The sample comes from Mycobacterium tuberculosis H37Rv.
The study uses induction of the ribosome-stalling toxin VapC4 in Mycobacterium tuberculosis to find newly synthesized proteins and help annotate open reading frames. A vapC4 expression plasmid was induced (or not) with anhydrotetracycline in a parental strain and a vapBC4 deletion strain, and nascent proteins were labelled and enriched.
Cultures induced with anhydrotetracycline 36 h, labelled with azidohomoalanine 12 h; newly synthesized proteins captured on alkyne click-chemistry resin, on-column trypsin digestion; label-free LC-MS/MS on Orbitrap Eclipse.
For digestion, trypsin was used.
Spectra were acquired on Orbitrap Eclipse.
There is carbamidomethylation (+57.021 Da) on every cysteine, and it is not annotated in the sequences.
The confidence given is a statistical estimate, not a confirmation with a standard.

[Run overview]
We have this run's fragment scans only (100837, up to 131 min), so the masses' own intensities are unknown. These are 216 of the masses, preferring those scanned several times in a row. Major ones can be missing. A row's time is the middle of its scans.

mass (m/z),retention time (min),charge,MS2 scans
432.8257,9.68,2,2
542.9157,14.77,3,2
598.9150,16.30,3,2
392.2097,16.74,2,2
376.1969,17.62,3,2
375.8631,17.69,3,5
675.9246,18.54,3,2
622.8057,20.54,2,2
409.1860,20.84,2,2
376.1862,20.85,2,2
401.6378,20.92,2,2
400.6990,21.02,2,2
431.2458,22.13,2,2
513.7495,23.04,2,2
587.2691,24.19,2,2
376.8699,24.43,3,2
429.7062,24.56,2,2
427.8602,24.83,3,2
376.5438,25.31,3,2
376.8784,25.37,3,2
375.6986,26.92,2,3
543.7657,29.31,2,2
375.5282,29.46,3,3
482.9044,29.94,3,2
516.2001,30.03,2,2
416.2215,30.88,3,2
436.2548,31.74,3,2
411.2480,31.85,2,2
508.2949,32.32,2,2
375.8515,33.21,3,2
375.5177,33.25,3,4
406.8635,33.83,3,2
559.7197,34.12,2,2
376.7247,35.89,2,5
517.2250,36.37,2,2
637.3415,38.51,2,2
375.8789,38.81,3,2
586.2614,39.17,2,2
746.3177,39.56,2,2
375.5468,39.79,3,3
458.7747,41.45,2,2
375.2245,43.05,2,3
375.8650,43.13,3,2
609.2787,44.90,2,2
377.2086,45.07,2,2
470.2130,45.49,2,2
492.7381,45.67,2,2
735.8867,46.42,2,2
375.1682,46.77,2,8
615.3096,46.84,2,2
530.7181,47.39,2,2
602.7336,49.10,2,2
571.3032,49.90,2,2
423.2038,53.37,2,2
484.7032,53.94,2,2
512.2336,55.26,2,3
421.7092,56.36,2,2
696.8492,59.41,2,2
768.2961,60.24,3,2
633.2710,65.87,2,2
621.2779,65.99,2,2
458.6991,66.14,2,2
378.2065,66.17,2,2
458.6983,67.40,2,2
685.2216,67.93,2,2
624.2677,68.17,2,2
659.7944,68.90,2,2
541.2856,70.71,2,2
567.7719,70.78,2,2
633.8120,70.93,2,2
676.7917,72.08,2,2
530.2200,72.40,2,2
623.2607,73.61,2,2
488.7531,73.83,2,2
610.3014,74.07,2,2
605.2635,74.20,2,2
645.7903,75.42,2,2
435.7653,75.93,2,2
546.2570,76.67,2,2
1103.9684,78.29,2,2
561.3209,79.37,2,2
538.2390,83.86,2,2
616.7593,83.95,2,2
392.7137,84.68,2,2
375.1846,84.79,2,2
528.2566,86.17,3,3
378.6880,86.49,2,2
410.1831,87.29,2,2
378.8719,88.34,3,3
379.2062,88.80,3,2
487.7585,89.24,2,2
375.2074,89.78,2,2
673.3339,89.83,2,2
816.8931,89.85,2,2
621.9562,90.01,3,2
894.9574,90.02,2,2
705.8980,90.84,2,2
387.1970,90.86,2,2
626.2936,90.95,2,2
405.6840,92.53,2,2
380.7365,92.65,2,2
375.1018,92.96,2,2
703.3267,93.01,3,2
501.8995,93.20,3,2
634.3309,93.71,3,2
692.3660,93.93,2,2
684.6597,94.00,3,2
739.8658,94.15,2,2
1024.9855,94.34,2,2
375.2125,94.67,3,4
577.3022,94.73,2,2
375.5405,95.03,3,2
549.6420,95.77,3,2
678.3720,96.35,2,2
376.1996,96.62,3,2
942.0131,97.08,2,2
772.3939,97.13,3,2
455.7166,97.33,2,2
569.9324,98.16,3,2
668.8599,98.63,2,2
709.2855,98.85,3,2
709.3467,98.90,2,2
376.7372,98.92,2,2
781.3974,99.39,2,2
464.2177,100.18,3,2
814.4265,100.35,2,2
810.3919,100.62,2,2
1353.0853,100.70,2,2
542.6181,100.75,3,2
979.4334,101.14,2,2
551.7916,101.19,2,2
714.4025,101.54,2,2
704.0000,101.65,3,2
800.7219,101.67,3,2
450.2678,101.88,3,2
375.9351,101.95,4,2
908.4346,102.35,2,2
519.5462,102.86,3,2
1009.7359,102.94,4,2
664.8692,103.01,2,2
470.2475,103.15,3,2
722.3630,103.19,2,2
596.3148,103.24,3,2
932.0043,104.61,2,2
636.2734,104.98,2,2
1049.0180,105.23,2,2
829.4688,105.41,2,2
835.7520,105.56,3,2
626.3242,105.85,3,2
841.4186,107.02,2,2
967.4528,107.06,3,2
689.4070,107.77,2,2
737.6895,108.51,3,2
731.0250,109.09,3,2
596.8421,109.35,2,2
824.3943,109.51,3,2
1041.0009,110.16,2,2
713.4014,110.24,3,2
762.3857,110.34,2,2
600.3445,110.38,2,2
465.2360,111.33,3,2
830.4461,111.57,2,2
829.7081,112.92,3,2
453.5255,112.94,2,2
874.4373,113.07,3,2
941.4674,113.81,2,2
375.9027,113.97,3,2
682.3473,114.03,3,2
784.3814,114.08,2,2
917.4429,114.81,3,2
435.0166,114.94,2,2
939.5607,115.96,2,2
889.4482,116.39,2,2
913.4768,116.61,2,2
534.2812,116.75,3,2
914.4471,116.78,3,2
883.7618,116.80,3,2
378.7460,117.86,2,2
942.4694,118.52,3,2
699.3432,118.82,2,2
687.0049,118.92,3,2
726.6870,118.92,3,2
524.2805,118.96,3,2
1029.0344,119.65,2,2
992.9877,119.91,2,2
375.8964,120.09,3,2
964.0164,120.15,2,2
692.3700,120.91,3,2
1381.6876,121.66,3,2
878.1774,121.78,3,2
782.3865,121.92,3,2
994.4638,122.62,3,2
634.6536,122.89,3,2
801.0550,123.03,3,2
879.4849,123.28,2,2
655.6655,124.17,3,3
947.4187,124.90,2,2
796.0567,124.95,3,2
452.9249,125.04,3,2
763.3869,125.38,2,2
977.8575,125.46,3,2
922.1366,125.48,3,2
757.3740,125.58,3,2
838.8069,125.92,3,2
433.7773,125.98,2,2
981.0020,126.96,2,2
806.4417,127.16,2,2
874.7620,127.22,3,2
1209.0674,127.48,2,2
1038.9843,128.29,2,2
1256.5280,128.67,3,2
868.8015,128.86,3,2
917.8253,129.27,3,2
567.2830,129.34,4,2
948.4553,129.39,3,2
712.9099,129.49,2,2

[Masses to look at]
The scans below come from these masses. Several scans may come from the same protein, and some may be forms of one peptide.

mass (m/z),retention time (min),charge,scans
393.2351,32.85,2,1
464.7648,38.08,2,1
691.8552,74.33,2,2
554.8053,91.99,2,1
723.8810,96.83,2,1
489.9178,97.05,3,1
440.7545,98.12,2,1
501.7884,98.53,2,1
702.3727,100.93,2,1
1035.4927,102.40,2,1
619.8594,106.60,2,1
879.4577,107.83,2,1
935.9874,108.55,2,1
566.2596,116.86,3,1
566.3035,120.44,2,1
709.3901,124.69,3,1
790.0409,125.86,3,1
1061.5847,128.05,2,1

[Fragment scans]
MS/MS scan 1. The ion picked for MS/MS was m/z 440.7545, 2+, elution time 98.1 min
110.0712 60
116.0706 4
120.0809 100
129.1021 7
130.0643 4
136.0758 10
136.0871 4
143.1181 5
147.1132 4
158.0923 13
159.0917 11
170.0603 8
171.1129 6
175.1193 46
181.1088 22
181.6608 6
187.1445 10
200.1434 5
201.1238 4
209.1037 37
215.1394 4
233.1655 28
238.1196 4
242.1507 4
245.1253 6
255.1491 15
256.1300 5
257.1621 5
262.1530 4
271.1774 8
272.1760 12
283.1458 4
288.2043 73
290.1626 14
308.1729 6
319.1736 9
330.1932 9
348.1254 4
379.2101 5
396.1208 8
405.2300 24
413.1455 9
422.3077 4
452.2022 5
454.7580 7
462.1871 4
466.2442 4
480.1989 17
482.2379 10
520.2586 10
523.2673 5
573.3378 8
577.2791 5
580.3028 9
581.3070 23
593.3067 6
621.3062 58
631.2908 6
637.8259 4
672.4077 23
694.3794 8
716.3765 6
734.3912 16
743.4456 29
Top hit: HAVAVDLR
Chance of being right: 99%
Fragment assignments:
110.0712 60 imm(H)
116.0706 4 unknown
120.0809 100 unknown
129.1021 7 unknown
130.0643 4 unknown
136.0758 10 unknown
136.0871 4 unknown
143.1181 5 unknown
147.1132 4 unknown
158.0923 13 y1-NH3
159.0917 11 unknown
170.0603 8 unknown
171.1129 6 unknown
175.1193 46 y1
181.1088 22 a2
181.6608 6 unknown
187.1445 10 unknown
200.1434 5 unknown
201.1238 4 unknown
209.1037 37 b2
215.1394 4 unknown
233.1655 28 unknown
238.1196 4 unknown
242.1507 4 int. AVA
245.1253 6 unknown
255.1491 15 unknown
256.1300 5 unknown
257.1621 5 unknown
262.1530 4 unknown
271.1774 8 y2-NH3
272.1760 12 unknown
283.1458 4 unknown
288.2043 73 y2
290.1626 14 b3-H2O
308.1729 6 b3
319.1736 9 unknown
330.1932 9 unknown
348.1254 4 unknown
379.2101 5 b4
396.1208 8 unknown
405.2300 24 unknown
413.1455 9 unknown
422.3077 4 unknown
452.2022 5 unknown
454.7580 7 unknown
462.1871 4 unknown
466.2442 4 unknown
480.1989 17 unknown
482.2379 10 unknown
520.2586 10 unknown
523.2673 5 unknown
573.3378 8 y5
577.2791 5 unknown
580.3028 9 unknown
581.3070 23 unknown
593.3067 6 b6
621.3062 58 unknown
631.2908 6 unknown
637.8259 4 unknown
672.4077 23 y6
694.3794 8 unknown
716.3765 6 unknown
734.3912 16 unknown
743.4456 29 y7
Probable second peptide in the scan: FLTDMVR, 2+, precursor 441.23. Ions: y3 405.2300, y4 520.2586, y5 621.3062, y6 734.3912

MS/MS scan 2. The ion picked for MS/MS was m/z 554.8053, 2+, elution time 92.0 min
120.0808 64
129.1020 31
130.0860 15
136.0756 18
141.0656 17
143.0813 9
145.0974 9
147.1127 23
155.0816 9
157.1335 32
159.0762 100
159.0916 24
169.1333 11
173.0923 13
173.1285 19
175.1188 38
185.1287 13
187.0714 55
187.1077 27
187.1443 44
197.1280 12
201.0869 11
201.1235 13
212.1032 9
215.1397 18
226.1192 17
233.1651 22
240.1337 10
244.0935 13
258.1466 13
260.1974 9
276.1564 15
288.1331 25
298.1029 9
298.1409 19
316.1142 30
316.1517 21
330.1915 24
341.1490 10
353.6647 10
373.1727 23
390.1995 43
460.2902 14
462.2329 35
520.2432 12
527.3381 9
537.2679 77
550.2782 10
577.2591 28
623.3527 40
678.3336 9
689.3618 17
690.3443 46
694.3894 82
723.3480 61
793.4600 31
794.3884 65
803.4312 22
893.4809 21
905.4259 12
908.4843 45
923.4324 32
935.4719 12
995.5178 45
Top hit: LSDVAYTLAR
Chance of being right: 99%
Fragment assignments:
120.0808 64 unknown
129.1020 31 unknown
130.0860 15 unknown
136.0756 18 imm(Y)
141.0656 17 unknown
143.0813 9 unknown
145.0974 9 unknown
147.1127 23 unknown
155.0816 9 unknown
157.1335 32 unknown
159.0762 100 unknown
159.0916 24 unknown
169.1333 11 unknown
173.0923 13 unknown
173.1285 19 a2
175.1188 38 y1
185.1287 13 unknown
187.0714 55 unknown
187.1077 27 unknown
187.1443 44 unknown
197.1280 12 unknown
201.0869 11 unknown
201.1235 13 b2
212.1032 9 unknown
215.1397 18 unknown
226.1192 17 unknown
233.1651 22 unknown
240.1337 10 unknown
244.0935 13 unknown
258.1466 13 unknown
260.1974 9 unknown
276.1564 15 unknown
288.1331 25 unknown
298.1029 9 unknown
298.1409 19 b3-H2O
316.1142 30 unknown
316.1517 21 b3
330.1915 24 unknown
341.1490 10 unknown
353.6647 10 unknown
373.1727 23 int. SDVA
390.1995 43 unknown
460.2902 14 y4
462.2329 35 unknown
520.2432 12 unknown
527.3381 9 unknown
537.2679 77 unknown
550.2782 10 unknown
577.2591 28 unknown
623.3527 40 y5
678.3336 9 unknown
689.3618 17 unknown
690.3443 46 unknown
694.3894 82 y6
723.3480 61 unknown
793.4600 31 y7
794.3884 65 unknown
803.4312 22 unknown
893.4809 21 unknown
905.4259 12 unknown
908.4843 45 y8
923.4324 32 unknown
935.4719 12 unknown
995.5178 45 y9

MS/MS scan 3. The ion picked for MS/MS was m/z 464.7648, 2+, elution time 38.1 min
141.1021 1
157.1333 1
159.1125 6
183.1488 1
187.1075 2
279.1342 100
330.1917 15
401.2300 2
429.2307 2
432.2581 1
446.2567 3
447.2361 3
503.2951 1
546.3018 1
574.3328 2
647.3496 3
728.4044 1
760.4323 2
Top hit: APLTNAVSR
Chance of being right: 90%
Fragment assignments:
141.1021 1 a2
157.1333 1 unknown
159.1125 6 unknown
183.1488 1 unknown
187.1075 2 unknown
279.1342 100 unknown
330.1917 15 unknown
401.2300 2 unknown
429.2307 2 unknown
432.2581 1 y4
446.2567 3 unknown
447.2361 3 unknown
503.2951 1 unknown
546.3018 1 y5
574.3328 2 unknown
647.3496 3 y6
728.4044 1 unknown
760.4323 2 y7

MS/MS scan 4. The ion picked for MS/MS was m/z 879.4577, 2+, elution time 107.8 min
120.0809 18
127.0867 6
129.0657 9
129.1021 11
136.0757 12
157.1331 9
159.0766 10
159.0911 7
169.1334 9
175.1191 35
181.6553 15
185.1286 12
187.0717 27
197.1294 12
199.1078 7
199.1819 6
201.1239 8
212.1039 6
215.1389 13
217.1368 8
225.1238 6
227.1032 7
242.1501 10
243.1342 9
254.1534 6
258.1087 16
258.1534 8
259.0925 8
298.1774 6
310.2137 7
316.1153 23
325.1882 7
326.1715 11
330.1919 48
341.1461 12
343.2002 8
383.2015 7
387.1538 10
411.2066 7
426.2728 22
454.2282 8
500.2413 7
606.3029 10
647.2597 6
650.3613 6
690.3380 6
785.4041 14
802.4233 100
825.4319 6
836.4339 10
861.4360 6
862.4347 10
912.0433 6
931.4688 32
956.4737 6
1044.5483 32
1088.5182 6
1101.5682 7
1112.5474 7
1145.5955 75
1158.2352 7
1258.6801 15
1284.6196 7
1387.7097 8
Top hit: LAGEEITLEPVSTGWR
Chance of being right: 99%
Fragment assignments:
120.0809 18 unknown
127.0867 6 unknown
129.0657 9 int. AG
129.1021 11 unknown
136.0757 12 unknown
157.1331 9 a2
159.0766 10 int. TG
159.0911 7 imm(W)
169.1334 9 int. PV-CO
175.1191 35 y1
181.6553 15 unknown
185.1286 12 b2
187.0717 27 int. GE
197.1294 12 int. PV
199.1078 7 int. EP-CO
199.1819 6 unknown
201.1239 8 unknown
212.1039 6 unknown
215.1389 13 int. IT
217.1368 8 unknown
225.1238 6 int. EI-H2O
227.1032 7 int. EP
242.1501 10 b3
243.1342 9 int. EI
254.1534 6 unknown
258.1087 16 int. AGE
258.1534 8 unknown
259.0925 8 int. EE
298.1774 6 unknown
310.2137 7 unknown
316.1153 23 int. GEE
325.1882 7 unknown
326.1715 11 int. EPV
330.1919 48 unknown
341.1461 12 unknown
343.2002 8 unknown
383.2015 7 unknown
387.1538 10 int. AGEE
411.2066 7 unknown
426.2728 22 unknown
454.2282 8 unknown
500.2413 7 unknown
606.3029 10 y5
647.2597 6 unknown
650.3613 6 unknown
690.3380 6 unknown
785.4041 14 unknown
802.4233 100 y7
825.4319 6 unknown
836.4339 10 unknown
861.4360 6 unknown
862.4347 10 unknown
912.0433 6 unknown
931.4688 32 y8
956.4737 6 unknown
1044.5483 32 y9
1088.5182 6 unknown
1101.5682 7 unknown
1112.5474 7 unknown
1145.5955 75 y10
1158.2352 7 unknown
1258.6801 15 y11
1284.6196 7 unknown
1387.7097 8 unknown

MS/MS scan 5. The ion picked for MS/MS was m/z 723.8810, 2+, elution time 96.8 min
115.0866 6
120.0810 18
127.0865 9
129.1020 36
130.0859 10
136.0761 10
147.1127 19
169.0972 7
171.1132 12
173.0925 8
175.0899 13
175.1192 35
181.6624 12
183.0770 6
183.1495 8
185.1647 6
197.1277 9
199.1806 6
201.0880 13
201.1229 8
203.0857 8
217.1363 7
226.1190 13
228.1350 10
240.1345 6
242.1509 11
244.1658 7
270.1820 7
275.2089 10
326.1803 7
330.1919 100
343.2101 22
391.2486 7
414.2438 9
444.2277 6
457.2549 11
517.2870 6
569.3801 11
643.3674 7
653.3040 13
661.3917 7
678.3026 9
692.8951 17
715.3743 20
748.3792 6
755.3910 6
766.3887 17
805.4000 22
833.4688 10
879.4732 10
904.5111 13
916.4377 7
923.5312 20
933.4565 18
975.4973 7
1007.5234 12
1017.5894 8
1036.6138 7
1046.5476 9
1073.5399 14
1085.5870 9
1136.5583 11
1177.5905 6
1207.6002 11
Top hit: IGVMLQGGGGYPAAR
Chance of being right: 98%
Fragment assignments:
115.0866 6 unknown
120.0810 18 unknown
127.0865 9 unknown
129.1020 36 unknown
130.0859 10 unknown
136.0761 10 imm(Y)
147.1127 19 unknown
169.0972 7 unknown
171.1132 12 b2
173.0925 8 unknown
175.0899 13 unknown
175.1192 35 y1
181.6624 12 unknown
183.0770 6 unknown
183.1495 8 unknown
185.1647 6 unknown
197.1277 9 unknown
199.1806 6 unknown
201.0880 13 unknown
201.1229 8 unknown
203.0857 8 unknown
217.1363 7 unknown
226.1190 13 unknown
228.1350 10 unknown
240.1345 6 int. PAA
242.1509 11 unknown
244.1658 7 unknown
270.1820 7 b3
275.2089 10 unknown
326.1803 7 unknown
330.1919 100 unknown
343.2101 22 unknown
391.2486 7 unknown
414.2438 9 y4
444.2277 6 unknown
457.2549 11 unknown
517.2870 6 unknown
569.3801 11 unknown
643.3674 7 unknown
653.3040 13 unknown
661.3917 7 unknown
678.3026 9 unknown
692.8951 17 unknown
715.3743 20 parent-NH3(2+)
748.3792 6 y8
755.3910 6 unknown
766.3887 17 unknown
805.4000 22 y9
833.4688 10 unknown
879.4732 10 unknown
904.5111 13 unknown
916.4377 7 y10-NH3
923.5312 20 unknown
933.4565 18 y10
975.4973 7 unknown
1007.5234 12 unknown
1017.5894 8 unknown
1036.6138 7 unknown
1046.5476 9 y11
1073.5399 14 unknown
1085.5870 9 unknown
1136.5583 11 unknown
1177.5905 6 y12
1207.6002 11 unknown

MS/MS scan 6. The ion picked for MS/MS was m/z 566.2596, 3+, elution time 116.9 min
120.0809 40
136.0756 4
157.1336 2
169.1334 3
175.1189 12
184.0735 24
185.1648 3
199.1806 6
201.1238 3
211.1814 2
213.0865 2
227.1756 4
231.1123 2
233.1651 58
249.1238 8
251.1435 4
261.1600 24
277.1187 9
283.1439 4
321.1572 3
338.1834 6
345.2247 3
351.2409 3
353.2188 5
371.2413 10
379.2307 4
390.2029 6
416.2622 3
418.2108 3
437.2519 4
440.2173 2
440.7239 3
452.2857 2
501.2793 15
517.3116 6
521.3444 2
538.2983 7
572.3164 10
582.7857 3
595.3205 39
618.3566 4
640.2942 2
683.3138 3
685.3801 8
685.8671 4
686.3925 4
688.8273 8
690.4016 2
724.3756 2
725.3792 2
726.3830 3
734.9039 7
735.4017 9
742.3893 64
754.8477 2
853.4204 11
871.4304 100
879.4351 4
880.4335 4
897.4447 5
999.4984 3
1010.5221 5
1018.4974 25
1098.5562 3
Top hit: FYDDFFGDATTAGIR as its M+1 isotope
Chance of being right: 55%
Fragment assignments:
120.0809 40 imm(F)
136.0756 4 imm(Y)
157.1336 2 unknown
169.1334 3 unknown
175.1189 12 y1
184.0735 24 unknown
185.1648 3 unknown
199.1806 6 unknown
201.1238 3 unknown
211.1814 2 unknown
213.0865 2 unknown
227.1756 4 unknown
231.1123 2 unknown
233.1651 58 unknown
249.1238 8 unknown
251.1435 4 unknown
261.1600 24 unknown
277.1187 9 unknown
283.1439 4 a2
321.1572 3 unknown
338.1834 6 unknown
345.2247 3 y3
351.2409 3 unknown
353.2188 5 unknown
371.2413 10 unknown
379.2307 4 unknown
390.2029 6 unknown
416.2622 3 y4
418.2108 3 unknown
437.2519 4 unknown
440.2173 2 unknown
440.7239 3 unknown
452.2857 2 unknown
501.2793 15 unknown
517.3116 6 y5
521.3444 2 unknown
538.2983 7 unknown
572.3164 10 unknown
582.7857 3 unknown
595.3205 39 unknown
618.3566 4 y6
640.2942 2 unknown
683.3138 3 unknown
685.3801 8 unknown
685.8671 4 unknown
686.3925 4 unknown
688.8273 8 unknown
690.4016 2 unknown
724.3756 2 unknown
725.3792 2 unknown
726.3830 3 unknown
734.9039 7 unknown
735.4017 9 unknown
742.3893 64 unknown
754.8477 2 unknown
853.4204 11 unknown
871.4304 100 unknown
879.4351 4 unknown
880.4335 4 unknown
897.4447 5 unknown
999.4984 3 unknown
1010.5221 5 unknown
1018.4974 25 unknown
1098.5562 3 unknown

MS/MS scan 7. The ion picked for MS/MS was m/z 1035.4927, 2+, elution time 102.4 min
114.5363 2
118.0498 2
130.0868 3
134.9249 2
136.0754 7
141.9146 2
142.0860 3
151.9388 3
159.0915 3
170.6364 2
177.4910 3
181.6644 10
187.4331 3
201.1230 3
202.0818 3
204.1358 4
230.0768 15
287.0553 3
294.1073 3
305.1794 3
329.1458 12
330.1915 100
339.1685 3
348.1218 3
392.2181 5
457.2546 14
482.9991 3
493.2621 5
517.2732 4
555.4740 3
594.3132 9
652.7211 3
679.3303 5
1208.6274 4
Top hit: NDVADYLAGSGWQVTTSTGK
Chance of being right: 90%
Fragment assignments:
114.5363 2 unknown
118.0498 2 unknown
130.0868 3 y1-NH3
134.9249 2 unknown
136.0754 7 imm(Y)
141.9146 2 unknown
142.0860 3 unknown
151.9388 3 unknown
159.0915 3 imm(W)
170.6364 2 unknown
177.4910 3 unknown
181.6644 10 unknown
187.4331 3 unknown
201.1230 3 unknown
202.0818 3 a2
204.1358 4 y2
230.0768 15 b2
287.0553 3 unknown
294.1073 3 unknown
305.1794 3 y3
329.1458 12 b3
330.1915 100 unknown
339.1685 3 unknown
348.1218 3 unknown
392.2181 5 y4
457.2546 14 unknown
482.9991 3 unknown
493.2621 5 y5
517.2732 4 unknown
555.4740 3 unknown
594.3132 9 y6
652.7211 3 unknown
679.3303 5 unknown
1208.6274 4 unknown

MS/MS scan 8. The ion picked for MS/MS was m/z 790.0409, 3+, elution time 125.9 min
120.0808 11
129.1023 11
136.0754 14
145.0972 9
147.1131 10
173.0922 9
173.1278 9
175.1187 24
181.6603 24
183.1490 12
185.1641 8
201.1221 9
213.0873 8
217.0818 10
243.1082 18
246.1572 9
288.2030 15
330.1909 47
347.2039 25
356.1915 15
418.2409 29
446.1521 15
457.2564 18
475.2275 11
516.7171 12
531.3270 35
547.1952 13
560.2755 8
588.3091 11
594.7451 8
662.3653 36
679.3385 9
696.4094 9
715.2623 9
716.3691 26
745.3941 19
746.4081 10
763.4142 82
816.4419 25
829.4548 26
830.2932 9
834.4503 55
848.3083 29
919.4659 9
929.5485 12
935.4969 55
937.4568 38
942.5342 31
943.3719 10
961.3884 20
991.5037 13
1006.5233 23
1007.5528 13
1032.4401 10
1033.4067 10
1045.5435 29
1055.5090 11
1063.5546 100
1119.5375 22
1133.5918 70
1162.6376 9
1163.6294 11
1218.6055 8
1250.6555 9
Top hit: TDNDTWDLASSVGATATMIATAR
Chance of being right: 99%
Fragment assignments:
120.0808 11 unknown
129.1023 11 unknown
136.0754 14 unknown
145.0972 9 int. AT-CO
147.1131 10 unknown
173.0922 9 int. AT
173.1278 9 unknown
175.1187 24 y1
181.6603 24 unknown
183.1490 12 unknown
185.1641 8 unknown
201.1221 9 unknown
213.0873 8 unknown
217.0818 10 b2
243.1082 18 unknown
246.1572 9 y2
288.2030 15 unknown
330.1909 47 unknown
347.2039 25 y3
356.1915 15 unknown
418.2409 29 y4
446.1521 15 b4
457.2564 18 unknown
475.2275 11 unknown
516.7171 12 unknown
531.3270 35 y5
547.1952 13 b5
560.2755 8 unknown
588.3091 11 unknown
594.7451 8 unknown
662.3653 36 y6
679.3385 9 unknown
696.4094 9 unknown
715.2623 9 b6-H2O
716.3691 26 unknown
745.3941 19 unknown
746.4081 10 unknown
763.4142 82 y7
816.4419 25 y8-H2O
829.4548 26 unknown
830.2932 9 b7-H2O
834.4503 55 y8
848.3083 29 b7
919.4659 9 unknown
929.5485 12 unknown
935.4969 55 y9
937.4568 38 unknown
942.5342 31 unknown
943.3719 10 b8-H2O
961.3884 20 b8
991.5037 13 unknown
1006.5233 23 unknown
1007.5528 13 unknown
1032.4401 10 unknown
1033.4067 10 unknown
1045.5435 29 y11-H2O
1055.5090 11 unknown
1063.5546 100 y11
1119.5375 22 unknown
1133.5918 70 unknown
1162.6376 9 unknown
1163.6294 11 unknown
1218.6055 8 unknown
1250.6555 9 unknown

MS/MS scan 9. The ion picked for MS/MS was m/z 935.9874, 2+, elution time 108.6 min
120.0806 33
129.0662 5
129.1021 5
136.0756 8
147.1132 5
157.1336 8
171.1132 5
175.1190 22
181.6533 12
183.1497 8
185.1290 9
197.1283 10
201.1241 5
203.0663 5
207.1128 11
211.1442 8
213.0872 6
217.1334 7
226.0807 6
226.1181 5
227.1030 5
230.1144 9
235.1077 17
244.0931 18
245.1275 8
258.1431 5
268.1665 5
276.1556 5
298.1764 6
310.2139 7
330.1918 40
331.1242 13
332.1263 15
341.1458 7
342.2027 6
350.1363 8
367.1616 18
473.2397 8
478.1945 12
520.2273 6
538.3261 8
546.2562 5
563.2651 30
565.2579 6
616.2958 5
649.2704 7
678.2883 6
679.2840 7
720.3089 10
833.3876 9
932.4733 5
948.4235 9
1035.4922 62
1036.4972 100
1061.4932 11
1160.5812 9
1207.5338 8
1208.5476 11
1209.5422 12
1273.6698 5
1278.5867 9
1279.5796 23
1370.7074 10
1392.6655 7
Top hit: LATQSPLVLDLAEEDEK
Chance of being right: 90%
Fragment assignments:
120.0806 33 unknown
129.0662 5 unknown
129.1021 5 y1-H2O
136.0756 8 unknown
147.1132 5 y1
157.1336 8 a2
171.1132 5 unknown
175.1190 22 unknown
181.6533 12 unknown
183.1497 8 unknown
185.1290 9 b2
197.1283 10 unknown
201.1241 5 unknown
203.0663 5 unknown
207.1128 11 unknown
211.1442 8 unknown
213.0872 6 unknown
217.1334 7 unknown
226.0807 6 unknown
226.1181 5 unknown
227.1030 5 unknown
230.1144 9 unknown
235.1077 17 unknown
244.0931 18 unknown
245.1275 8 unknown
258.1431 5 y2-H2O
268.1665 5 b3-H2O
276.1556 5 y2
298.1764 6 unknown
310.2139 7 unknown
330.1918 40 unknown
331.1242 13 unknown
332.1263 15 unknown
341.1458 7 unknown
342.2027 6 unknown
350.1363 8 unknown
367.1616 18 unknown
473.2397 8 unknown
478.1945 12 unknown
520.2273 6 y4
538.3261 8 unknown
546.2562 5 unknown
563.2651 30 unknown
565.2579 6 unknown
616.2958 5 unknown
649.2704 7 y5
678.2883 6 unknown
679.2840 7 unknown
720.3089 10 y6
833.3876 9 y7
932.4733 5 unknown
948.4235 9 y8
1035.4922 62 unknown
1036.4972 100 unknown
1061.4932 11 y9
1160.5812 9 y10
1207.5338 8 unknown
1208.5476 11 unknown
1209.5422 12 unknown
1273.6698 5 y11
1278.5867 9 unknown
1279.5796 23 unknown
1370.7074 10 y12
1392.6655 7 unknown
Probable second peptide in the scan: FSDQIAGDPFIDMQER, 2+, precursor 934.93. Ions: y1 175.1190, b2 235.1077, b3 350.1363, b4 478.1945, y4 563.2651, y5 678.2883, y8 1035.4922, y11 1278.5867

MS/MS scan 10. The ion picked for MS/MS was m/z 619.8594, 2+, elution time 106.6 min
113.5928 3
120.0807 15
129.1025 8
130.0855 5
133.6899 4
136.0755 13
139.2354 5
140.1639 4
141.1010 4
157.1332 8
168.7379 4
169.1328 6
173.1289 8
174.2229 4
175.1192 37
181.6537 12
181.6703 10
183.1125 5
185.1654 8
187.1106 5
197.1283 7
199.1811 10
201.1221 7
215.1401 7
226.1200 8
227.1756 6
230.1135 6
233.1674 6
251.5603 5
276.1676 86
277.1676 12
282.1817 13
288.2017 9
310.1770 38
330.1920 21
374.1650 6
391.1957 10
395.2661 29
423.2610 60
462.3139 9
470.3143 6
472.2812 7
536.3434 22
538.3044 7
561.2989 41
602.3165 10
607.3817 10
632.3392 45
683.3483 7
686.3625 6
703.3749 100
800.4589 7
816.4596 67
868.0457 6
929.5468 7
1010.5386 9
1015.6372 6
Top hit: [Gln->pyro-Glu]-QVVILAAGLDTR
Chance of being right: 99%
Fragment assignments:
113.5928 3 unknown
120.0807 15 unknown
129.1025 8 unknown
130.0855 5 unknown
133.6899 4 unknown
136.0755 13 unknown
139.2354 5 unknown
140.1639 4 unknown
141.1010 4 unknown
157.1332 8 unknown
168.7379 4 unknown
169.1328 6 unknown
173.1289 8 unknown
174.2229 4 unknown
175.1192 37 y1
181.6537 12 unknown
181.6703 10 unknown
183.1125 5 a2
185.1654 8 unknown
187.1106 5 unknown
197.1283 7 unknown
199.1811 10 int. IL-CO
201.1221 7 unknown
215.1401 7 unknown
226.1200 8 unknown
227.1756 6 int. IL
230.1135 6 unknown
233.1674 6 unknown
251.5603 5 unknown
276.1676 86 y2
277.1676 12 unknown
282.1817 13 a3
288.2017 9 unknown
310.1770 38 b3
330.1920 21 unknown
374.1650 6 y3-NH3
391.1957 10 y3
395.2661 29 a4
423.2610 60 b4
462.3139 9 unknown
470.3143 6 unknown
472.2812 7 unknown
536.3434 22 b5
538.3044 7 unknown
561.2989 41 y5
602.3165 10 unknown
607.3817 10 b6
632.3392 45 y6
683.3483 7 unknown
686.3625 6 unknown
703.3749 100 y7
800.4589 7 unknown
816.4596 67 y8
868.0457 6 unknown
929.5468 7 y9
1010.5386 9 unknown
1015.6372 6 unknown

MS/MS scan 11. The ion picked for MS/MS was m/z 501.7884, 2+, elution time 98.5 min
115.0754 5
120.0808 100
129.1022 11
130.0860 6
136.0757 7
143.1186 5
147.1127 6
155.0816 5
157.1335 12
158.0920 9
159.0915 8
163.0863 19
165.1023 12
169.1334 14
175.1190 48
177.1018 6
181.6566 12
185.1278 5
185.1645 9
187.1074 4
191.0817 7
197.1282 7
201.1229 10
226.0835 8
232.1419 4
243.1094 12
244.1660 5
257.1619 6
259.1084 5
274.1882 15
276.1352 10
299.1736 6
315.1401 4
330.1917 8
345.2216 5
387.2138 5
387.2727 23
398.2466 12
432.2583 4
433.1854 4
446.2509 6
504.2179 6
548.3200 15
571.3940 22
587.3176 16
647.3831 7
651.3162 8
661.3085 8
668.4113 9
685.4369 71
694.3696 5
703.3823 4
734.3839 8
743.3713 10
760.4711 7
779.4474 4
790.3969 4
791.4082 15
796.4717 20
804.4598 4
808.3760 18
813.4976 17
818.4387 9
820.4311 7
Top hit: NQIVPYLR
Chance of being right: 90%
Fragment assignments:
115.0754 5 unknown
120.0808 100 unknown
129.1022 11 unknown
130.0860 6 unknown
136.0757 7 imm(Y)
143.1186 5 unknown
147.1127 6 unknown
155.0816 5 unknown
157.1335 12 unknown
158.0920 9 y1-NH3
159.0915 8 unknown
163.0863 19 unknown
165.1023 12 unknown
169.1334 14 unknown
175.1190 48 y1
177.1018 6 unknown
181.6566 12 unknown
185.1278 5 unknown
185.1645 9 unknown
187.1074 4 unknown
191.0817 7 unknown
197.1282 7 unknown
201.1229 10 unknown
226.0835 8 b2-NH3
232.1419 4 unknown
243.1094 12 b2
244.1660 5 unknown
257.1619 6 unknown
259.1084 5 unknown
274.1882 15 unknown
276.1352 10 unknown
299.1736 6 unknown
315.1401 4 unknown
330.1917 8 unknown
345.2216 5 unknown
387.2138 5 unknown
387.2727 23 unknown
398.2466 12 unknown
432.2583 4 unknown
433.1854 4 unknown
446.2509 6 unknown
504.2179 6 unknown
548.3200 15 y4
571.3940 22 unknown
587.3176 16 unknown
647.3831 7 y5
651.3162 8 unknown
661.3085 8 unknown
668.4113 9 unknown
685.4369 71 unknown
694.3696 5 unknown
703.3823 4 unknown
734.3839 8 unknown
743.3713 10 unknown
760.4711 7 y6
779.4474 4 unknown
790.3969 4 unknown
791.4082 15 unknown
796.4717 20 unknown
804.4598 4 unknown
808.3760 18 unknown
813.4976 17 unknown
818.4387 9 unknown
820.4311 7 unknown

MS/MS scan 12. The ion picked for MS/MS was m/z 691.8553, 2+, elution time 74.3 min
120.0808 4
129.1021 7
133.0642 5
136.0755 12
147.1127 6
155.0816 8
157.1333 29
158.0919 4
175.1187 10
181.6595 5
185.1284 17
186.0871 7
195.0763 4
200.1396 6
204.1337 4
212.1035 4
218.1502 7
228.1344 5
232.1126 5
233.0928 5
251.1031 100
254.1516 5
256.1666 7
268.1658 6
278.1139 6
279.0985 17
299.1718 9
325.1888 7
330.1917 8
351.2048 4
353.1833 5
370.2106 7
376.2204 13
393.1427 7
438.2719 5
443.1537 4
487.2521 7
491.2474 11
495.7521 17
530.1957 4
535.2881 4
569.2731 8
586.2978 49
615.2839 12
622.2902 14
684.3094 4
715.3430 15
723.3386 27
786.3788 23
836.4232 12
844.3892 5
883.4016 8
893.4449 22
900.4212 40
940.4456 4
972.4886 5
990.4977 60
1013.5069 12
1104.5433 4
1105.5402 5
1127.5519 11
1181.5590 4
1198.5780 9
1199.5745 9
Top hit: ALANLNAEPNAER
Chance of being right: 99%
Fragment assignments:
120.0808 4 unknown
129.1021 7 unknown
133.0642 5 unknown
136.0755 12 unknown
147.1127 6 unknown
155.0816 8 unknown
157.1333 29 a2
158.0919 4 y1-NH3
175.1187 10 y1
181.6595 5 unknown
185.1284 17 b2
186.0871 7 int. AN
195.0763 4 unknown
200.1396 6 int. NL-CO
204.1337 4 unknown
212.1035 4 int. PN
218.1502 7 unknown
228.1344 5 int. NL
232.1126 5 unknown
233.0928 5 unknown
251.1031 100 unknown
254.1516 5 unknown
256.1666 7 b3
268.1658 6 unknown
278.1139 6 unknown
279.0985 17 unknown
299.1718 9 int. LAN
325.1888 7 unknown
330.1917 8 unknown
351.2048 4 unknown
353.1833 5 b4-NH3
370.2106 7 b4
376.2204 13 unknown
393.1427 7 unknown
438.2719 5 unknown
443.1537 4 unknown
487.2521 7 unknown
491.2474 11 unknown
495.7521 17 unknown
530.1957 4 unknown
535.2881 4 unknown
569.2731 8 y5-NH3
586.2978 49 y5
615.2839 12 unknown
622.2902 14 unknown
684.3094 4 unknown
715.3430 15 y6
723.3386 27 unknown
786.3788 23 y7
836.4232 12 unknown
844.3892 5 unknown
883.4016 8 y8-NH3
893.4449 22 unknown
900.4212 40 y8
940.4456 4 unknown
972.4886 5 unknown
990.4977 60 b10-H2O
1013.5069 12 y9
1104.5433 4 unknown
1105.5402 5 unknown
1127.5519 11 y10
1181.5590 4 y11-NH3
1198.5780 9 y11
1199.5745 9 y11 13C
Probable second peptide in the scan: DYNPGLTMDSAAK, 2+, precursor 691.82. Ions: y1 147.1127, y2 218.1502, b2 279.0985, y4 376.2204, b3 393.1427, y5 491.2474, y6 622.2902, y7 723.3386, y8 836.4232, y9 893.4449, y11 1104.5433

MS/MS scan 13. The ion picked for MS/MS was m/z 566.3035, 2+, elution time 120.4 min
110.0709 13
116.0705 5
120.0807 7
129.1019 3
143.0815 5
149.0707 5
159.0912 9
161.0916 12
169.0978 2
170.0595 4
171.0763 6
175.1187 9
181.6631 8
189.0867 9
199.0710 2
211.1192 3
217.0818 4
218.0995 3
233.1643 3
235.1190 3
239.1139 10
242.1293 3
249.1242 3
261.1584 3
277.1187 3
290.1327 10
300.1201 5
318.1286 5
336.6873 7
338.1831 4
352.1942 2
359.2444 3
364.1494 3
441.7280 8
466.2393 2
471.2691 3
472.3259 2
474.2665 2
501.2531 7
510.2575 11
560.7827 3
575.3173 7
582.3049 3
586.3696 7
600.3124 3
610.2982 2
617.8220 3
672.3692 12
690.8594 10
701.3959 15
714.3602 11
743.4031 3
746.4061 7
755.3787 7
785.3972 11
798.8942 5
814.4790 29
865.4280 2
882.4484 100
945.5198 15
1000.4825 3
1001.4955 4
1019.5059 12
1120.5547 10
Top hit: WMIDNIAIR
Chance of being right: 99%
Fragment assignments:
110.0709 13 unknown
116.0705 5 unknown
120.0807 7 unknown
129.1019 3 unknown
143.0815 5 unknown
149.0707 5 unknown
159.0912 9 imm(W)
161.0916 12 unknown
169.0978 2 unknown
170.0595 4 unknown
171.0763 6 unknown
175.1187 9 y1
181.6631 8 unknown
189.0867 9 unknown
199.0710 2 unknown
211.1192 3 unknown
217.0818 4 unknown
218.0995 3 unknown
233.1643 3 unknown
235.1190 3 unknown
239.1139 10 unknown
242.1293 3 unknown
249.1242 3 unknown
261.1584 3 unknown
277.1187 3 unknown
290.1327 10 a2
300.1201 5 b2-H2O
318.1286 5 b2
336.6873 7 unknown
338.1831 4 unknown
352.1942 2 unknown
359.2444 3 y3
364.1494 3 unknown
441.7280 8 unknown
466.2393 2 unknown
471.2691 3 unknown
472.3259 2 y4
474.2665 2 unknown
501.2531 7 unknown
510.2575 11 unknown
560.7827 3 unknown
575.3173 7 unknown
582.3049 3 unknown
586.3696 7 y5
600.3124 3 unknown
610.2982 2 unknown
617.8220 3 unknown
672.3692 12 unknown
690.8594 10 unknown
701.3959 15 y6
714.3602 11 unknown
743.4031 3 unknown
746.4061 7 unknown
755.3787 7 unknown
785.3972 11 unknown
798.8942 5 unknown
814.4790 29 y7
865.4280 2 unknown
882.4484 100 unknown
945.5198 15 y8
1000.4825 3 unknown
1001.4955 4 unknown
1019.5059 12 unknown
1120.5547 10 unknown
Probable second peptide in the scan: TSEFLTHPAFTQYR, 3+, precursor 566.61. Ions: b2 189.0867, y2 338.1831, y3 466.2393, y5 714.3602, y6 785.3972, y7 882.4484, y8 1019.5059, y9 1120.5547

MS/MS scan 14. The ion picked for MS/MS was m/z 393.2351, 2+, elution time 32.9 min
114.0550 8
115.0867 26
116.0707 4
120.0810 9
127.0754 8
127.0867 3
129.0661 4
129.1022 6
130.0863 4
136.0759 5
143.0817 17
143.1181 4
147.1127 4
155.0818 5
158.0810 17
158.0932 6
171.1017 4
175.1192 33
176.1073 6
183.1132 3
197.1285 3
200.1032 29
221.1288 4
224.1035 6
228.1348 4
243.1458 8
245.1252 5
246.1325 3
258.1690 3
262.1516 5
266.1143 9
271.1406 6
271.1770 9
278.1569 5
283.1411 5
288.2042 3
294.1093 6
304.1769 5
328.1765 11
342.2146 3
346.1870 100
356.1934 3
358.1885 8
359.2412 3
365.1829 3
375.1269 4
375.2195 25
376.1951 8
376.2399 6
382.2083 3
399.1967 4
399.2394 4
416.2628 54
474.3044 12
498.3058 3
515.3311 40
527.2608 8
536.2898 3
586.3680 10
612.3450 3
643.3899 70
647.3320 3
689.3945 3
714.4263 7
Top hit: AAGAVGAIR
Chance of being right: 99%
Fragment assignments:
114.0550 8 unknown
115.0867 26 a2
116.0707 4 unknown
120.0810 9 unknown
127.0754 8 unknown
127.0867 3 unknown
129.0661 4 int. AG
129.1022 6 unknown
130.0863 4 unknown
136.0759 5 unknown
143.0817 17 b2
143.1181 4 unknown
147.1127 4 unknown
155.0818 5 unknown
158.0810 17 unknown
158.0932 6 y1-NH3
171.1017 4 unknown
175.1192 33 y1
176.1073 6 unknown
183.1132 3 unknown
197.1285 3 unknown
200.1032 29 b3
221.1288 4 unknown
224.1035 6 unknown
228.1348 4 int. GAV
243.1458 8 a4
245.1252 5 unknown
246.1325 3 unknown
258.1690 3 y5(2+)
262.1516 5 unknown
266.1143 9 unknown
271.1406 6 b4
271.1770 9 y2-NH3
278.1569 5 unknown
283.1411 5 unknown
288.2042 3 y2
294.1093 6 unknown
304.1769 5 unknown
328.1765 11 unknown
342.2146 3 y3-NH3
346.1870 100 unknown
356.1934 3 unknown
358.1885 8 unknown
359.2412 3 y3
365.1829 3 unknown
375.1269 4 unknown
375.2195 25 unknown
376.1951 8 unknown
376.2399 6 unknown
382.2083 3 unknown
399.1967 4 unknown
399.2394 4 y4-NH3
416.2628 54 y4
474.3044 12 unknown
498.3058 3 y5-NH3
515.3311 40 y5
527.2608 8 unknown
536.2898 3 unknown
586.3680 10 y6
612.3450 3 unknown
643.3899 70 y7
647.3320 3 unknown
689.3945 3 unknown
714.4263 7 y8

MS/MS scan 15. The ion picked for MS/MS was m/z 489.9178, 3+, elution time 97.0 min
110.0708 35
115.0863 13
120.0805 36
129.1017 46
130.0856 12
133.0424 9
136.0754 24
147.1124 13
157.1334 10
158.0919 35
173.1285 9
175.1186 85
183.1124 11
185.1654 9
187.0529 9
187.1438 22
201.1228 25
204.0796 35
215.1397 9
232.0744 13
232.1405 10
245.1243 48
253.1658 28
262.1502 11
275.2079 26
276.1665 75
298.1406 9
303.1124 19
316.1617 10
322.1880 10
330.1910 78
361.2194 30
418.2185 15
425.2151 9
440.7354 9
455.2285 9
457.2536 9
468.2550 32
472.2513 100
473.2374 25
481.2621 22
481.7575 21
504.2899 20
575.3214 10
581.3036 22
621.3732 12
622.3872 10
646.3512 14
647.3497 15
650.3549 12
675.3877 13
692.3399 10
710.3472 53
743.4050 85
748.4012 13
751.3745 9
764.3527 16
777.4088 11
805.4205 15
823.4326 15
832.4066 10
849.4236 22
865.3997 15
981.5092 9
Top hit: CAALATHPAALDTR
Chance of being right: 99%
Fragment assignments:
110.0708 35 imm(H)
115.0863 13 unknown
120.0805 36 unknown
129.1017 46 unknown
130.0856 12 unknown
133.0424 9 a1
136.0754 24 unknown
147.1124 13 unknown
157.1334 10 unknown
158.0919 35 y1-NH3
173.1285 9 unknown
175.1186 85 y1
183.1124 11 unknown
185.1654 9 unknown
187.0529 9 unknown
187.1438 22 unknown
201.1228 25 unknown
204.0796 35 a2
215.1397 9 unknown
232.0744 13 b2
232.1405 10 unknown
245.1243 48 unknown
253.1658 28 unknown
262.1502 11 unknown
275.2079 26 unknown
276.1665 75 y2
298.1406 9 unknown
303.1124 19 b3
316.1617 10 unknown
322.1880 10 unknown
330.1910 78 unknown
361.2194 30 unknown
418.2185 15 unknown
425.2151 9 unknown
440.7354 9 y8(2+)
455.2285 9 unknown
457.2536 9 unknown
468.2550 32 unknown
472.2513 100 unknown
473.2374 25 unknown
481.2621 22 unknown
481.7575 21 unknown
504.2899 20 unknown
575.3214 10 unknown
581.3036 22 unknown
621.3732 12 unknown
622.3872 10 unknown
646.3512 14 y6
647.3497 15 unknown
650.3549 12 unknown
675.3877 13 unknown
692.3399 10 unknown
710.3472 53 unknown
743.4050 85 y7
748.4012 13 unknown
751.3745 9 unknown
764.3527 16 unknown
777.4088 11 unknown
805.4205 15 unknown
823.4326 15 unknown
832.4066 10 unknown
849.4236 22 unknown
865.3997 15 unknown
981.5092 9 y9
Probable second peptide in the scan: LRETFTGR, 2+, precursor 490.27. Ions: y2 232.1405, y5 581.3036, b5 647.3497, y6 710.3472, b6 748.4012, b7 805.4205

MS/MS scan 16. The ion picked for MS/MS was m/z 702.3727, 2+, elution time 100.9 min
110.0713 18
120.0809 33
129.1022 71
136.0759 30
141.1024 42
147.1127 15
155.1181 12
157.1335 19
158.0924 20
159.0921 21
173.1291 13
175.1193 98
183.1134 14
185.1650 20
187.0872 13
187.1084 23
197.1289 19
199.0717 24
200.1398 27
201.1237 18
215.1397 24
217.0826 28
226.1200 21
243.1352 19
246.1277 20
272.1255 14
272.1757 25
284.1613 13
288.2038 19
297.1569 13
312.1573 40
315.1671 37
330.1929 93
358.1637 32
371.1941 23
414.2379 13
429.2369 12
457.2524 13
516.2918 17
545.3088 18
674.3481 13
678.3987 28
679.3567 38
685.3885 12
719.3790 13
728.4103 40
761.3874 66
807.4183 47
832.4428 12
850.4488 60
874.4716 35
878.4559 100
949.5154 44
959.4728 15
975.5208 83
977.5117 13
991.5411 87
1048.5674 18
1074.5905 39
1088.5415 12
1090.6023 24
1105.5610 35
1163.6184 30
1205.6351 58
Top hit: ESIVTLSEQELR
Chance of being right: 99%
Fragment assignments:
110.0713 18 unknown
120.0809 33 unknown
129.1022 71 unknown
136.0759 30 unknown
141.1024 42 unknown
147.1127 15 unknown
155.1181 12 unknown
157.1335 19 unknown
158.0924 20 y1-NH3
159.0921 21 unknown
173.1291 13 unknown
175.1193 98 y1
183.1134 14 unknown
185.1650 20 unknown
187.0872 13 unknown
187.1084 23 unknown
197.1289 19 unknown
199.0717 24 b2-H2O
200.1398 27 unknown
201.1237 18 unknown
215.1397 24 unknown
217.0826 28 b2
226.1200 21 unknown
243.1352 19 unknown
246.1277 20 unknown
272.1255 14 unknown
272.1757 25 unknown
284.1613 13 unknown
288.2038 19 y2
297.1569 13 unknown
312.1573 40 b3-H2O
315.1671 37 unknown
330.1929 93 unknown
358.1637 32 unknown
371.1941 23 int. QEL
414.2379 13 unknown
429.2369 12 b4
457.2524 13 unknown
516.2918 17 unknown
545.3088 18 y4
674.3481 13 y5
678.3987 28 unknown
679.3567 38 unknown
685.3885 12 unknown
719.3790 13 unknown
728.4103 40 unknown
761.3874 66 y6
807.4183 47 unknown
832.4428 12 unknown
850.4488 60 unknown
874.4716 35 y7
878.4559 100 unknown
949.5154 44 unknown
959.4728 15 unknown
975.5208 83 y8
977.5117 13 unknown
991.5411 87 unknown
1048.5674 18 unknown
1074.5905 39 y9
1088.5415 12 unknown
1090.6023 24 unknown
1105.5610 35 unknown
1163.6184 30 unknown
1205.6351 58 unknown
Probable second peptide in the scan: AKDVLAQYAAQAR, 2+, precursor 702.88. Ions: b2 200.1398, b3 315.1671, b4 414.2379, y5 516.2918, y6 679.3567, y7 807.4183, y8 878.4559, y9 991.5411, y10 1090.6023, y11 1205.6351

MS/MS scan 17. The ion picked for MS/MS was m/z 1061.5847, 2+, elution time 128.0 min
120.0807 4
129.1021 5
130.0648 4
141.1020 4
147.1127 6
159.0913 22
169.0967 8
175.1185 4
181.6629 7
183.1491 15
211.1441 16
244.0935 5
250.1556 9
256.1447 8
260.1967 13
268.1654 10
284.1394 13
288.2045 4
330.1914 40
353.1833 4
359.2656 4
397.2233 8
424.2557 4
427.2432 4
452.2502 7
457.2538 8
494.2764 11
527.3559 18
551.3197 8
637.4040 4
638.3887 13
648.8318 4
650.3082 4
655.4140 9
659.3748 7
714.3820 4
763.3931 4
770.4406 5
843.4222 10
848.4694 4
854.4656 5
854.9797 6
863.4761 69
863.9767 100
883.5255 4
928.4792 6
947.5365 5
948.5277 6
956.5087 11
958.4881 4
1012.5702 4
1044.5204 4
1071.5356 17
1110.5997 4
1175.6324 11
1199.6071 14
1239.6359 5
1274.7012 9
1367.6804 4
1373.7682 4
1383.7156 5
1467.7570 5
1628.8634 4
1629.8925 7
Top hit: LPWPPGTVVYEIDQPAVIK
Chance of being right: 99%
Fragment assignments:
120.0807 4 unknown
129.1021 5 y1-H2O
130.0648 4 unknown
141.1020 4 int. PA-CO
147.1127 6 y1
159.0913 22 imm(W)
169.0967 8 int. PA
175.1185 4 unknown
181.6629 7 unknown
183.1491 15 a2
211.1441 16 b2
244.0935 5 int. DQ
250.1556 9 unknown
256.1447 8 int. PW-CO
260.1967 13 y2
268.1654 10 int. PAV
284.1394 13 int. PW
288.2045 4 unknown
330.1914 40 unknown
353.1833 4 int. PPGT
359.2656 4 y3
397.2233 8 b3
424.2557 4 unknown
427.2432 4 unknown
452.2502 7 int. PPGTV
457.2538 8 unknown
494.2764 11 b4
527.3559 18 y5
551.3197 8 int. PPGTVV
637.4040 4 unknown
638.3887 13 y6-NH3
648.8318 4 unknown
650.3082 4 unknown
655.4140 9 y6
659.3748 7 unknown
714.3820 4 unknown
763.3931 4 unknown
770.4406 5 y7
843.4222 10 unknown
848.4694 4 b8
854.4656 5 y16-H2O(2+)
854.9797 6 unknown
863.4761 69 y16(2+)
863.9767 100 y16(2+) 13C
883.5255 4 y8
928.4792 6 unknown
947.5365 5 b9
948.5277 6 unknown
956.5087 11 y17(2+)
958.4881 4 unknown
1012.5702 4 y9
1044.5204 4 unknown
1071.5356 17 unknown
1110.5997 4 b10
1175.6324 11 y10
1199.6071 14 unknown
1239.6359 5 b11
1274.7012 9 y11
1367.6804 4 unknown
1373.7682 4 y12
1383.7156 5 unknown
1467.7570 5 b13
1628.8634 4 unknown
1629.8925 7 unknown

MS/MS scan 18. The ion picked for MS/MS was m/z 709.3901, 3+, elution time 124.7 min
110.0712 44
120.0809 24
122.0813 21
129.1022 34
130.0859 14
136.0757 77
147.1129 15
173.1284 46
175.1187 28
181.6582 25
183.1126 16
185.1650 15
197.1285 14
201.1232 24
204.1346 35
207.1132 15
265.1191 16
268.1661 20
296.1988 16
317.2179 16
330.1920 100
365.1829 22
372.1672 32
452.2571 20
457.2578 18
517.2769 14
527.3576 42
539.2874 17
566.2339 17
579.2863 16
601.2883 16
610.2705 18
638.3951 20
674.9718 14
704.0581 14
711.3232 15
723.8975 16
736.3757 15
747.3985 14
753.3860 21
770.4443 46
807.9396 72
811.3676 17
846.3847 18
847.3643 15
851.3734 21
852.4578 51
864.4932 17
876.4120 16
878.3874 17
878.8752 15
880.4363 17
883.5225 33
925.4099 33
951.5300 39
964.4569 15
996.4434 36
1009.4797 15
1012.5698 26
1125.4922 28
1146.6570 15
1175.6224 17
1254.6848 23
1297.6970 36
Top hit: LPW[Trp->Kynurenin]PPGTVVYEIDQPAVIK
Chance of being right: 35%
Fragment assignments:
110.0712 44 unknown
120.0809 24 unknown
122.0813 21 unknown
129.1022 34 y1-H2O
130.0859 14 y1-NH3
136.0757 77 imm(Y)
147.1129 15 y1
173.1284 46 unknown
175.1187 28 unknown
181.6582 25 unknown
183.1126 16 unknown
185.1650 15 unknown
197.1285 14 unknown
201.1232 24 unknown
204.1346 35 unknown
207.1132 15 unknown
265.1191 16 unknown
268.1661 20 int. PAV
296.1988 16 unknown
317.2179 16 unknown
330.1920 100 unknown
365.1829 22 unknown
372.1672 32 unknown
452.2571 20 unknown
457.2578 18 unknown
517.2769 14 unknown
527.3576 42 y5
539.2874 17 unknown
566.2339 17 unknown
579.2863 16 unknown
601.2883 16 unknown
610.2705 18 unknown
638.3951 20 y6-NH3
674.9718 14 unknown
704.0581 14 unknown
711.3232 15 unknown
723.8975 16 unknown
736.3757 15 unknown
747.3985 14 unknown
753.3860 21 b7
770.4443 46 y7
807.9396 72 unknown
811.3676 17 unknown
846.3847 18 unknown
847.3643 15 unknown
851.3734 21 unknown
852.4578 51 b8
864.4932 17 unknown
876.4120 16 unknown
878.3874 17 unknown
878.8752 15 unknown
880.4363 17 unknown
883.5225 33 y8
925.4099 33 unknown
951.5300 39 b9
964.4569 15 unknown
996.4434 36 unknown
1009.4797 15 unknown
1012.5698 26 y9
1125.4922 28 unknown
1146.6570 15 unknown
1175.6224 17 y10
1254.6848 23 unknown
1297.6970 36 unknown

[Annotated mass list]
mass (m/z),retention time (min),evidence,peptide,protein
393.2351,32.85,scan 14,AAGAVGAIR,Rv2525c
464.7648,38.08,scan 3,APLTNAVSR,eccE3
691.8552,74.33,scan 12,ALANLNAEPNAER,Rv3399 (or a close relative)
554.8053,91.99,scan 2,LSDVAYTLAR,ppsE
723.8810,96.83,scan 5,IGVMLQGGGGYPAAR,Probable unidentified antibiotic-transport ATP-binding protein ABC transporter (O53149)
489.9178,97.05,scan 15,CAALATHPAALDTR,ppsE
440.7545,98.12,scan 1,HAVAVDLR,Rv3399 (or a close relative)
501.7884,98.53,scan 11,NQIVPYLR,Rv2525c
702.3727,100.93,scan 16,ESIVTLSEQELR,ppsE
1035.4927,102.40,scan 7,NDVADYLAGSGWQVTTSTGK,Rv3399 (or a close relative)
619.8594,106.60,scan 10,[Gln->pyro-Glu]-QVVILAAGLDTR,Rv3399 (or a close relative)
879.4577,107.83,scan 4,LAGEEITLEPVSTGWR,ppsE
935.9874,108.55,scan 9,LATQSPLVLDLAEEDEK,Rv3399 (or a close relative)
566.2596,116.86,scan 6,FYDDFFGDATTAGIR as its M+1 isotope (uncertain),"Rv3399 (or a close relative), if the peptide is right"
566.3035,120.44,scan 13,WMIDNIAIR,Rv3399 (or a close relative)
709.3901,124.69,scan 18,LPW[Trp->Kynurenin]PPGTVVYEIDQPAVIK (only a guess),"Rv3399 (or a close relative), if the peptide is right"
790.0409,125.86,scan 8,TDNDTWDLASSVGATATMIATAR,Rv3399 (or a close relative)
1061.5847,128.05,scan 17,LPWPPGTVVYEIDQPAVIK,Rv3399 (or a close relative)

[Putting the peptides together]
- Scans 1, 7, 8, 9, 10, 12, 13 and 17: 8 peptides of Putative S-adenosyl-L-methionine-dependent methyltransferase Rv3399 (Rv3399, P9WFH1). These scans cover residues 46-68, 118-126, 144-155, 159-177, 182-202, 253-269 and 299-318 of its 348 residues. Each could also come from a close relative. Scans 6 and 18 may belong here too.
- Scans 2, 4, 15 and 16: 4 peptides of Phenolphthiocerol/phthiocerol polyketide synthase subunit E (ppsE, P9WQE1). These scans cover residues 35-46, 487-496, 1176-1191 and 1197-1210 of its 1488 residues.
- Scans 11 and 14: 2 peptides of Putative peptidoglycan hydrolase Rv2525c (Rv2525c, I6XEI5). These scans cover residues 56-64 and 154-161 of its 240 residues.